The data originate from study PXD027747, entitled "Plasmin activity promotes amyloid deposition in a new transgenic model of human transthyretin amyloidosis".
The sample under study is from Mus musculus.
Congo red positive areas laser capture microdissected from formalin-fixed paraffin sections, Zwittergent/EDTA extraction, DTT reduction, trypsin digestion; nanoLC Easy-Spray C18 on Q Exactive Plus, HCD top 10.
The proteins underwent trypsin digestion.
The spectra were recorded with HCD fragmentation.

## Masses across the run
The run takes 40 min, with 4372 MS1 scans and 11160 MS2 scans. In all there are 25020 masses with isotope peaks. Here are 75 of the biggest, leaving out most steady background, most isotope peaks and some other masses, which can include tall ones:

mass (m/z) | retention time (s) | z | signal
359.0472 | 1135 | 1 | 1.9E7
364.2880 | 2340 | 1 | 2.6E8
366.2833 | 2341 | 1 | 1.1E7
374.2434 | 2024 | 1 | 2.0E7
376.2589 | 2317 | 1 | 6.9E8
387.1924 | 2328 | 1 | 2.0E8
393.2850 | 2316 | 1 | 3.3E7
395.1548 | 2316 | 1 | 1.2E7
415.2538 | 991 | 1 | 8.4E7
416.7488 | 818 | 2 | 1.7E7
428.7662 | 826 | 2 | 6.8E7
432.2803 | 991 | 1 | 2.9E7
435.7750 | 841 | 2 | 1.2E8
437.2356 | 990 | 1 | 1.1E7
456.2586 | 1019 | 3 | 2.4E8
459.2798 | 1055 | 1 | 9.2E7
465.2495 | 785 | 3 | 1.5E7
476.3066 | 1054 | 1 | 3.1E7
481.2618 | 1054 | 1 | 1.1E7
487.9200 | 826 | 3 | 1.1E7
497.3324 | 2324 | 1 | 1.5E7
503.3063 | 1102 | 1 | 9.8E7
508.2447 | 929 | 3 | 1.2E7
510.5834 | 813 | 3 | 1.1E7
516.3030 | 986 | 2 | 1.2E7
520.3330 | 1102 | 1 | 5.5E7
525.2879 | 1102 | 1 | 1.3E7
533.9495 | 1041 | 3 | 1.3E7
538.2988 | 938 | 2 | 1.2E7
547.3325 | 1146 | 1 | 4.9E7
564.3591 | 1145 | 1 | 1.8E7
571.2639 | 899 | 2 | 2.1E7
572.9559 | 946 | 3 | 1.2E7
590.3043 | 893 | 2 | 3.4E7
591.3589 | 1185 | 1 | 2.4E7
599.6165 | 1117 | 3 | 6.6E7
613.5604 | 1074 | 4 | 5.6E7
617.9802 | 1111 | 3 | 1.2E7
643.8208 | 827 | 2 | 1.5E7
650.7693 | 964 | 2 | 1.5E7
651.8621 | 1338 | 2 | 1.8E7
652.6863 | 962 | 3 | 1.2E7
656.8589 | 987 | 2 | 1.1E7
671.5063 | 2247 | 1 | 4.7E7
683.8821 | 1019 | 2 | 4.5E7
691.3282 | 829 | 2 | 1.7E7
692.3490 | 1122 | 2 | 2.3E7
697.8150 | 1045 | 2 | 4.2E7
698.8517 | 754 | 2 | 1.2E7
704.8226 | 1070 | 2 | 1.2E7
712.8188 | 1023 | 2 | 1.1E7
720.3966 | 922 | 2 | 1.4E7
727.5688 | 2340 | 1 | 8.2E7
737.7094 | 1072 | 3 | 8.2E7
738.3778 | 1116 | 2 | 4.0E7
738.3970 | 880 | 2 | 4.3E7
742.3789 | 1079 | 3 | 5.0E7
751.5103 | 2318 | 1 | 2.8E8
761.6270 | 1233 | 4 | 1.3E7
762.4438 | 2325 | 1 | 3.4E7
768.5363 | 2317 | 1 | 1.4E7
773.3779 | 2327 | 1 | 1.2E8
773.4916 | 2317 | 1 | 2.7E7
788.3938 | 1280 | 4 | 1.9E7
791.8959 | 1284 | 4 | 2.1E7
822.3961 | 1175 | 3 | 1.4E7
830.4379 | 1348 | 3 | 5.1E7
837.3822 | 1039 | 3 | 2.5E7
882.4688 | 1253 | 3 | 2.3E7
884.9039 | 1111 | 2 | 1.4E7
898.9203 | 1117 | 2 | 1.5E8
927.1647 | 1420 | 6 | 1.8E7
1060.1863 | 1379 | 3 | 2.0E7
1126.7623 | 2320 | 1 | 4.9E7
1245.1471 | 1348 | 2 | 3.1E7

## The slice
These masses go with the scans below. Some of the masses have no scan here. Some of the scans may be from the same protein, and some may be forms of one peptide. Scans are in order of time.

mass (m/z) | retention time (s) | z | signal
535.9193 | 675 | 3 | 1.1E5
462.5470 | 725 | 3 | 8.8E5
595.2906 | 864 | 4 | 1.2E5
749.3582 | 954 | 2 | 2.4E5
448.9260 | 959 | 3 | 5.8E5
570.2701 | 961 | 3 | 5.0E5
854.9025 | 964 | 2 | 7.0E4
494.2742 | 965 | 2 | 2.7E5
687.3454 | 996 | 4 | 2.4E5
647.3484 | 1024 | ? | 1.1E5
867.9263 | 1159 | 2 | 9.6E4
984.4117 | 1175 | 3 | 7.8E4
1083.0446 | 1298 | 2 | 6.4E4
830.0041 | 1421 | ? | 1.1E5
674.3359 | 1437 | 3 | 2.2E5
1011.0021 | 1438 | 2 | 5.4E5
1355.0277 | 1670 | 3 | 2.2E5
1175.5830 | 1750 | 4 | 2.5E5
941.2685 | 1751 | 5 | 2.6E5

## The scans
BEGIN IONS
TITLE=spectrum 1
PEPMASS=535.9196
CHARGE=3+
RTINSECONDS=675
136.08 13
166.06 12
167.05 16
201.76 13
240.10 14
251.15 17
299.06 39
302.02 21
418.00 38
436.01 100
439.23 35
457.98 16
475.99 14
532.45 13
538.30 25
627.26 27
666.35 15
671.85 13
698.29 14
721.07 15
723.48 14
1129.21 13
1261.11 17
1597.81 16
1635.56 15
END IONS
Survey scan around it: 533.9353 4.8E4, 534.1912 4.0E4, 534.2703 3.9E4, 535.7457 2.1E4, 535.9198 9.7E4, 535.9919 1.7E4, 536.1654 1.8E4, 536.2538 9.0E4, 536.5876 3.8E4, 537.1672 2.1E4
Best candidate: IHSDCAANQQVTYR
Assignment confidence: 90%
Alternative assignments: none
Interpreted peaks: 439.23 [y3], 538.30 [y4], 666.35 [y5], 251.15 [b2], 627.26 [b6], 698.29 [b7], 136.08 [Imm-Y]

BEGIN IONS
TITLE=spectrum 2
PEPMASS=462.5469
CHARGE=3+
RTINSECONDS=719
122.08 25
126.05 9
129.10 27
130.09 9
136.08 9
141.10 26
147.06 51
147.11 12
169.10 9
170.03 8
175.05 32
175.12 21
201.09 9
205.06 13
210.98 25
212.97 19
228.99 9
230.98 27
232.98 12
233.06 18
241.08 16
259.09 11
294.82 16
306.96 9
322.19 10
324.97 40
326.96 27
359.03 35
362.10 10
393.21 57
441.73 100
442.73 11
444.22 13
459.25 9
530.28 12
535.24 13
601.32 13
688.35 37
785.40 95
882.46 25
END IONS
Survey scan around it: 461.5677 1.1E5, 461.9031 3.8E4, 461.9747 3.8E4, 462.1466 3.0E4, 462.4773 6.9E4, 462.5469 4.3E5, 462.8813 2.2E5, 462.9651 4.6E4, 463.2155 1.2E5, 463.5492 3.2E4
Best candidate: ACEEAPPSAAHFR
Assignment confidence: 99%
Alternative assignments: none
Interpreted peaks: 175.12 [y1], 322.19 [y2], 459.25 [y3], 530.28 [y4], 601.32 [y5], 688.35 [y6], 785.40 [y7], 393.21 [y7²⁺], 882.46 [y8], 441.73 [y8²⁺], 175.05 [b2], 147.06 [a2], 141.10 [int(AP-CO)], 169.10 [int(AP)], 201.09 [int(EA)], 205.06 [int(CE-CO)], 233.06 [int(CE)], 241.08 [int(EE-H2O)], 259.09 [int(EE)], 362.10 [int(CEE)]

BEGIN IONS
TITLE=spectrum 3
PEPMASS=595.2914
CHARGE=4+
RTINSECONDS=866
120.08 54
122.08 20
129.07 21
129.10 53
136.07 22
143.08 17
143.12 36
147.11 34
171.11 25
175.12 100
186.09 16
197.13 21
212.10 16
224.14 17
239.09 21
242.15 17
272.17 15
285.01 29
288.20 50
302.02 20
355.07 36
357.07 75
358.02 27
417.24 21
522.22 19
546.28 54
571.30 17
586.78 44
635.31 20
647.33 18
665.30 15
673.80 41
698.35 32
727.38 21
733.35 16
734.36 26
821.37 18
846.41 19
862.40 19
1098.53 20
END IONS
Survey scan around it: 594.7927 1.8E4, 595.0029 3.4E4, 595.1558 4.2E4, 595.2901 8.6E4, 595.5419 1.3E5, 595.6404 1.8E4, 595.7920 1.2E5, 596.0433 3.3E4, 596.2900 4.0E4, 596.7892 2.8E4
Best candidate: LGQYRN(deam)EVHTM(ox)LGQSTEEIR
Assignment confidence: 85%
Alternative assignments: LGQ(deam)YRNEVHTM(ox)LGQSTEEIR (10%)
Positional isomers that this scan does not fully resolve.
Interpreted peaks (top candidate): 175.12 [y1], 288.20 [y2], 417.24 [y3], 546.28 [y4], 647.33 [y5], 734.36 [y6], 171.11 [b2], 733.35 [b6], 862.40 [b7], 1098.53 [b9], 673.80 [b11²⁺], 143.12 [a2], 136.07 [Imm-Y]

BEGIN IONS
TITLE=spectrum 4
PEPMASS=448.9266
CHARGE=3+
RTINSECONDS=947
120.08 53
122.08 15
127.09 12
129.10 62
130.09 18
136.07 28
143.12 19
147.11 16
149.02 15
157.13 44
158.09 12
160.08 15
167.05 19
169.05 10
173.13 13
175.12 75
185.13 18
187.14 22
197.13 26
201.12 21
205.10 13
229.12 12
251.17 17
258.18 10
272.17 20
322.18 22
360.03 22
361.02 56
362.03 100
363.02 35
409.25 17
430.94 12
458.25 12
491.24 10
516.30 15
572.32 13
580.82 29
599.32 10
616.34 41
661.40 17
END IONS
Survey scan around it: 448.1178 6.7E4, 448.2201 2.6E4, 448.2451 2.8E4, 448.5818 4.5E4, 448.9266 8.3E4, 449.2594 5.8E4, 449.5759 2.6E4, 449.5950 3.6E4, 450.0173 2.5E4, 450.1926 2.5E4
Best candidate: LAEVDRPYLLR
Assignment confidence: 99%
Alternative assignments: none
Interpreted peaks: 175.12 [y1], 661.40 [y5], 409.25 [y6²⁺], 516.30 [y8²⁺], 580.82 [y9²⁺], 616.34 [y10²⁺], 185.13 [b2], 158.09 [y1-NH3], 458.25 [y7-NH3²⁺], 157.13 [a2], 136.07 [Imm-Y]

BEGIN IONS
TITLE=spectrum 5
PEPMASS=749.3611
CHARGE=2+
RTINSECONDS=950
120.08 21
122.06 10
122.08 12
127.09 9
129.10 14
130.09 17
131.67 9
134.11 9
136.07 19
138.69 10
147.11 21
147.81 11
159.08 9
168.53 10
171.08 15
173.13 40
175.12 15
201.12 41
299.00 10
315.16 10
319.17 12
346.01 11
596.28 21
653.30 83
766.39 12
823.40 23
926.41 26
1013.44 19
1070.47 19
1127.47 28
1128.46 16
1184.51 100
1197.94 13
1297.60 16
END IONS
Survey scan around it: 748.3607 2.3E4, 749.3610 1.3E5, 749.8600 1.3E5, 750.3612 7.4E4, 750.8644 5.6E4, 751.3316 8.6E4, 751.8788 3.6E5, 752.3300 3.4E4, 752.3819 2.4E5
Best candidate: ISIGGGSCGIGGGYGSR
Assignment confidence: 99%
Alternative assignments: none
Interpreted peaks: 175.12 [y1], 319.17 [y3], 596.28 [y6], 653.30 [y7], 766.39 [y8], 823.40 [y9], 926.41 [y10], 1013.44 [y11], 1070.47 [y12], 1127.47 [y13], 1184.51 [y14], 1297.60 [y15], 201.12 [b2], 173.13 [a2], 315.16 [int(SIGG)], 136.07 [Imm-Y]

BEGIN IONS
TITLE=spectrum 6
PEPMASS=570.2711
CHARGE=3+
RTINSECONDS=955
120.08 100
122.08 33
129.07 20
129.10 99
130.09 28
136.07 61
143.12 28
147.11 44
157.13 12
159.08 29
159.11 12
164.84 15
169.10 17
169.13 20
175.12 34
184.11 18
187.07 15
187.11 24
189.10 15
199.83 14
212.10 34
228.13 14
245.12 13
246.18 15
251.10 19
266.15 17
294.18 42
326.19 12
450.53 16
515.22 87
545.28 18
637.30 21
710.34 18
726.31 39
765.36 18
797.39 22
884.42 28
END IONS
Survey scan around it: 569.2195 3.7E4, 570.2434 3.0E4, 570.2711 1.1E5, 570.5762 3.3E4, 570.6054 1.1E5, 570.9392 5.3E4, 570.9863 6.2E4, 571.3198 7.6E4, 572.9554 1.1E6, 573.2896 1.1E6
Best candidate: DRDQPNVSSACLEFK
Assignment confidence: 99%
Alternative assignments: none
Interpreted peaks: 147.11 [y1], 294.18 [y2], 710.34 [y6], 797.39 [y7], 884.42 [y8], 515.22 [b4], 726.31 [b6], 129.10 [y1-H2O], 130.09 [y1-NH3], 120.08 [Imm-F]

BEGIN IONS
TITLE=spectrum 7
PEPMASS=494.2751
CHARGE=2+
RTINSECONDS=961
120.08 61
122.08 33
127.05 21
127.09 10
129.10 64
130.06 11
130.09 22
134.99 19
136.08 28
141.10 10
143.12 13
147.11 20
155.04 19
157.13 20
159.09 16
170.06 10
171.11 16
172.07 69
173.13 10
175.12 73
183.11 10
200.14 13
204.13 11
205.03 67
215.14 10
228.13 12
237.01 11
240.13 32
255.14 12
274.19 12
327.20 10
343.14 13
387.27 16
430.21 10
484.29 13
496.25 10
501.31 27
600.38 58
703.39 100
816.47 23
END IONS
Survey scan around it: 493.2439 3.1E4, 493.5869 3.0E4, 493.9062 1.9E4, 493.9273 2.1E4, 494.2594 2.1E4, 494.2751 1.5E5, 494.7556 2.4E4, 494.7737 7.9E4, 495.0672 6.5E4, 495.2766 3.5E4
Best candidate: GNLCVNLVR
Assignment confidence: 99%
Alternative assignments: none
Interpreted peaks: 175.12 [y1], 274.19 [y2], 387.27 [y3], 501.31 [y4], 600.38 [y5], 703.39 [y6], 816.47 [y7], 172.07 [b2], 484.29 [y4-NH3], 155.04 [b2-NH3], 200.14 [int(NL-CO)], 228.13 [int(NL)], 327.20 [int(VNL)], 430.21 [int(NLCV)]

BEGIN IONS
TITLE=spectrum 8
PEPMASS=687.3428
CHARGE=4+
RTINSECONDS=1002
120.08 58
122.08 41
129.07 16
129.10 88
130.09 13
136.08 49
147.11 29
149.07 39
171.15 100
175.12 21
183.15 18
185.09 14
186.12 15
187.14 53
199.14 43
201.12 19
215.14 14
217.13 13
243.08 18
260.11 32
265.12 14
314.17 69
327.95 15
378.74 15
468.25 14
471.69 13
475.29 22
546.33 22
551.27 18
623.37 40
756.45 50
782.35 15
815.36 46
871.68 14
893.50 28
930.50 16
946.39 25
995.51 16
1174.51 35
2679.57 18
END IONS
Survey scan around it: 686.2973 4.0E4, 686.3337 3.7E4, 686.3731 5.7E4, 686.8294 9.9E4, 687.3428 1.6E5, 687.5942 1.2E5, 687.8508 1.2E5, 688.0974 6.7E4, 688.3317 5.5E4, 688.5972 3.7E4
Best candidate: not identified

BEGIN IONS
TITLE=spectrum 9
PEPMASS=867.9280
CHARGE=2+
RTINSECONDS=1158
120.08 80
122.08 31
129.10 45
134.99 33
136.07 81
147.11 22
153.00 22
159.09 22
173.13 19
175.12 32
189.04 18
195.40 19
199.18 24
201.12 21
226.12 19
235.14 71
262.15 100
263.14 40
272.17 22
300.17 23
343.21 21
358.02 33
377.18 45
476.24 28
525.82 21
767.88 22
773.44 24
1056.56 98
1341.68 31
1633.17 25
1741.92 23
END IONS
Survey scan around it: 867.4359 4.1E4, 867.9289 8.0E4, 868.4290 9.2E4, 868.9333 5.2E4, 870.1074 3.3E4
Best candidate: YVMGNNPADLLAVDSR
Assignment confidence: 99%
Alternative assignments: none
Interpreted peaks: 175.12 [y1], 262.15 [y2], 377.18 [y3], 476.24 [y4], 773.44 [y7], 1056.56 [y10], 1341.68 [y13], 263.14 [b2], 235.14 [a2], 136.07 [Imm-Y]

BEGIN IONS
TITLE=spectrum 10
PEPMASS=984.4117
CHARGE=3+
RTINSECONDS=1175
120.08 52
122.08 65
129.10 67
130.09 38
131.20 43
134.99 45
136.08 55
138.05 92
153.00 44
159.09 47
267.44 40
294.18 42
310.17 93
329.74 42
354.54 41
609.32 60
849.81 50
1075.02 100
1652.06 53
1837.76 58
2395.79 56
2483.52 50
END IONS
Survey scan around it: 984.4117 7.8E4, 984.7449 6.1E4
Best candidate: no reliable match

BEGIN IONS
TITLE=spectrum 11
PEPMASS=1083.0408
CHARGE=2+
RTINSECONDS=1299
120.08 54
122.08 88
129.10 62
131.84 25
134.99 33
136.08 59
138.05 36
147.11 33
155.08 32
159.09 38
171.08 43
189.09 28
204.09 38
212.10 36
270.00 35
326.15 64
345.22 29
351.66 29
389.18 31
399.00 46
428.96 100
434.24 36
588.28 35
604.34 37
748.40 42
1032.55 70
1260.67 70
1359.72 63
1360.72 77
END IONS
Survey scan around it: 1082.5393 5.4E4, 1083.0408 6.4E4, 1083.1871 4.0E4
Best candidate: ESPGGNYVVDLGNIGSGLGMVK isolated at M+2
Assignment confidence: 70%
Alternative assignments: ESPGGN(deam)YVVDLGNIGSGLGMVK isolated at M+1 (20%)
Either deamidation, or the instrument picked a heavier isotope.
Interpreted peaks (top candidate): 147.11 [y1], 434.24 [y4], 604.34 [y6], 748.40 [y8], 1032.55 [y11], 1260.67 [y13], 1359.72 [y14], 129.10 [y1-H2O], 189.09 [a2], 212.10 [int(PGG)], 326.15 [int(PGGN)], 588.28 [int(PGGNYV)], 136.08 [Imm-Y], 1360.72 [y14+i]

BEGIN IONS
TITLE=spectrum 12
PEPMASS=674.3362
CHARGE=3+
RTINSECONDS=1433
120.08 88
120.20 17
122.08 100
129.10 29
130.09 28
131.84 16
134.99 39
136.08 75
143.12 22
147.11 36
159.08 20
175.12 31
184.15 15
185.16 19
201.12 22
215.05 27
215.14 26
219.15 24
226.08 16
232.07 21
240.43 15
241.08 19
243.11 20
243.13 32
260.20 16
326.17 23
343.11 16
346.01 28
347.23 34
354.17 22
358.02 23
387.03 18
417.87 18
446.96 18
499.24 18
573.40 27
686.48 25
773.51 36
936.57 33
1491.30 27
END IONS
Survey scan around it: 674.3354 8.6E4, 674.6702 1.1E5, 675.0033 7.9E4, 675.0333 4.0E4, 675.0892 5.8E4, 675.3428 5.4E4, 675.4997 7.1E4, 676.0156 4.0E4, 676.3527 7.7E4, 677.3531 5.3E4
Best candidate: (pyro)-QEIECQNQEYSLLLSIK
Assignment confidence: 99%
Alternative assignments: none
Interpreted peaks: 147.11 [y1], 260.20 [y2], 347.23 [y3], 573.40 [y5], 686.48 [y6], 773.51 [y7], 936.57 [y8], 241.08 [b2], 354.17 [b3], 129.10 [y1-H2O], 130.09 [y1-NH3], 326.17 [a3], 136.08 [Imm-Y]

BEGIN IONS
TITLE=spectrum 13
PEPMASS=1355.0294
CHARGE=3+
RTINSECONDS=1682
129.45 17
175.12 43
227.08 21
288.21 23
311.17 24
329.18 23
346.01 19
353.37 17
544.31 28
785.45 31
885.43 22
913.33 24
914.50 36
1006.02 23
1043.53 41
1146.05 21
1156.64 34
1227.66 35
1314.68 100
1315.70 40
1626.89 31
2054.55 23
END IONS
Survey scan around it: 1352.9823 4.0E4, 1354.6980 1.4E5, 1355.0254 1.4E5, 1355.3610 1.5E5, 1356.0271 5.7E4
Best candidate: QSLEASLAETEGRYCVQLSQIQAQISALEEQLQQIR isolated at M+2
Assignment confidence: 85%
Alternative assignments: none
Interpreted peaks: 175.12 [y1], 288.21 [y2], 544.31 [y4], 785.45 [y6], 914.50 [y7], 1043.53 [y8], 1156.64 [y9], 1227.66 [y10], 1314.68 [y11], 1626.89 [y14], 329.18 [b3], 311.17 [b3-H2O]

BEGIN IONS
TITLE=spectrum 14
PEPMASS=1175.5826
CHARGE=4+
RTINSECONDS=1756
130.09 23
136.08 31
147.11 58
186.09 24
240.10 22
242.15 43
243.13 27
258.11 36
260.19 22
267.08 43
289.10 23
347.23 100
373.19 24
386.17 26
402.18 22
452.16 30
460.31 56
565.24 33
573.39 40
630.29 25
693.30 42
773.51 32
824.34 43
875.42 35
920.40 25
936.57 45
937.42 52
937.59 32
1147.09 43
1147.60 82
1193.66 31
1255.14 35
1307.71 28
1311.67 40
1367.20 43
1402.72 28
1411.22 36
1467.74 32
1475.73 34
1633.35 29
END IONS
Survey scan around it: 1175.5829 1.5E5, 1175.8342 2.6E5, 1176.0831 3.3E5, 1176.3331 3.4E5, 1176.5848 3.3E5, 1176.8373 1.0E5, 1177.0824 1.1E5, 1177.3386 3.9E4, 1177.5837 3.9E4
Against scan 12, the neutral mass is about 2678.31 Da heavier. The peaks in common include that scan's y1, y2, y3, y5, y7 and y8.
Best candidate: YCGQLQMIQEQISNLEAQITDVRQEIECQNQEYSLLLSIK
Assignment confidence: 99%
Alternative assignments: none
Interpreted peaks: 147.11 [y1], 260.19 [y2], 347.23 [y3], 460.31 [y4], 573.39 [y5], 773.51 [y7], 936.57 [y8], 1193.66 [y10], 1307.71 [y11], 1147.09 [y19²⁺], 1255.14 [y21²⁺], 1311.67 [y22²⁺], 1411.22 [y24²⁺], 1475.73 [y25²⁺], 267.08 [b2], 452.16 [b4], 565.24 [b5], 693.30 [b6], 824.34 [b7], 937.42 [b8], 130.09 [y1-NH3], 1367.20 [y23-NH3²⁺], 1402.72 [y24-NH3²⁺], 920.40 [b8-NH3], 186.09 [int(GQ)], 240.10 [int(QE-H2O)], 242.15 [int(QL)], 243.13 [int(LE)], 258.11 [int(QE)], 289.10 [int(CGQ)], 373.19 [int(LQM)], 386.17 [int(QEQ)], 402.18 [int(CGQL)], 136.08 [Imm-Y], 1147.60 [y19²⁺+i]

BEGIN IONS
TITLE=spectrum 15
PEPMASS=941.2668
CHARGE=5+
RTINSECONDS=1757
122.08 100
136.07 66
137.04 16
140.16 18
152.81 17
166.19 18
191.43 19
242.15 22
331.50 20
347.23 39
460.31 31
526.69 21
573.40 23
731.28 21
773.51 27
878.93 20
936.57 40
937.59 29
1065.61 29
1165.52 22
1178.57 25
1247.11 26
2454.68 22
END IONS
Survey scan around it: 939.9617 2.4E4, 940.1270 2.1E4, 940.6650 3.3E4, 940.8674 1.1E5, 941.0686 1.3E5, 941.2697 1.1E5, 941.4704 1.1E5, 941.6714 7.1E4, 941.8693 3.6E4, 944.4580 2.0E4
Best candidate: YCGQLQMIQEQISNLEAQITDVRQEIECQNQEYSLLLSIK isolated at M+3
Assignment confidence: 25%
Alternative assignments: YCGQLQMIQEQISN(deam)LEAQITDVRQEIECQNQEYSLLLSIK isolated at M+2 (10%); YCGQLQMIQEQISNLEAQITDVRQEIECQN(deam)QEYSLLLSIK isolated at M+2 (10%)
Either deamidation, or the instrument picked a heavier isotope.
Interpreted peaks (top candidate): 347.23 [y3], 460.31 [y4], 573.40 [y5], 773.51 [y7], 936.57 [y8], 1065.61 [y9], 136.07 [Imm-Y]

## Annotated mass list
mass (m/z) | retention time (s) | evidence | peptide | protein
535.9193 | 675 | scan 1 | IHSDCAANQQVTYR | DSG1 of Homo sapiens, a contaminant
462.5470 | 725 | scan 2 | ACEEAPPSAAHFR | Cilp
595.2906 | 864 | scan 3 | LGQYRN(deam)EVHTM(ox)LGQSTEEIR (site uncertain) | Apoe
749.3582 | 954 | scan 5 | ISIGGGSCGIGGGYGSR | Krt6a (or a close relative), a contaminant
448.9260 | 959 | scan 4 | LAEVDRPYLLR | Lyg1
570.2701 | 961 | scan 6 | DRDQPNVSSACLEFK | Cilp
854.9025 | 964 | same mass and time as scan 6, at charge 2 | DRDQPNVSSACLEFK | Cilp
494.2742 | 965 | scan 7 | GNLCVNLVR | C1qb
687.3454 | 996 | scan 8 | not assigned | -
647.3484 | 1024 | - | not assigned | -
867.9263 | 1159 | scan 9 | YVMGNNPADLLAVDSR | DSG1 of Homo sapiens, a contaminant
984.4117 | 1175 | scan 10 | not assigned | -
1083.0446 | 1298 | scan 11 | ESPGGNYVVDLGNIGSGLGMVK isolated at M+2 (uncertain) | Lyg1
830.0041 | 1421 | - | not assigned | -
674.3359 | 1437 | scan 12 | (pyro)-QEIECQNQEYSLLLSIK | KRT9 of Homo sapiens (or a close relative), a contaminant
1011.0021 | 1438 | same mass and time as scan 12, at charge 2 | (pyro)-QEIECQNQEYSLLLSIK | KRT9 of Homo sapiens (or a close relative), a contaminant
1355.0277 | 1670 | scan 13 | QSLEASLAETEGRYCVQLSQIQAQISALEEQLQQIR isolated at M+2 | KRT10 of Homo sapiens (or a close relative), a contaminant
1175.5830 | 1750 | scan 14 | YCGQLQMIQEQISNLEAQITDVRQEIECQNQEYSLLLSIK | KRT9 of Homo sapiens (or a close relative), a contaminant
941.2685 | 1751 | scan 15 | YCGQLQMIQEQISNLEAQITDVRQEIECQNQEYSLLLSIK isolated at M+3 (only a guess) | KRT9 of Homo sapiens (or a close relative), a contaminant, if the peptide is right

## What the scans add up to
- Scans 1 and 9: 2 peptides of Desmoglein-1 (DSG1, Q02413, Homo sapiens), a common contaminant. These scans cover residues 73-86 and 423-438 of its 1049 residues.
- Scans 2 and 6: 2 peptides of Cartilage intermediate layer protein 1 (Cilp, Q66K08). These scans cover residues 901-913 and 995-1009 of its 1184 residues.
- Scans 4 and 11: 2 peptides of Lysozyme g-like protein 1 (Lyg1, Q9D7Q0). These scans cover residues 57-67 and 93-114 of its 197 residues.
- Scans 12 and 14: 2 peptides of Keratin, type I cytoskeletal 9 (KRT9, P35527, Homo sapiens), a common contaminant. These scans cover residues 405-444 of its 623 residues. Scan 15 may belong here too.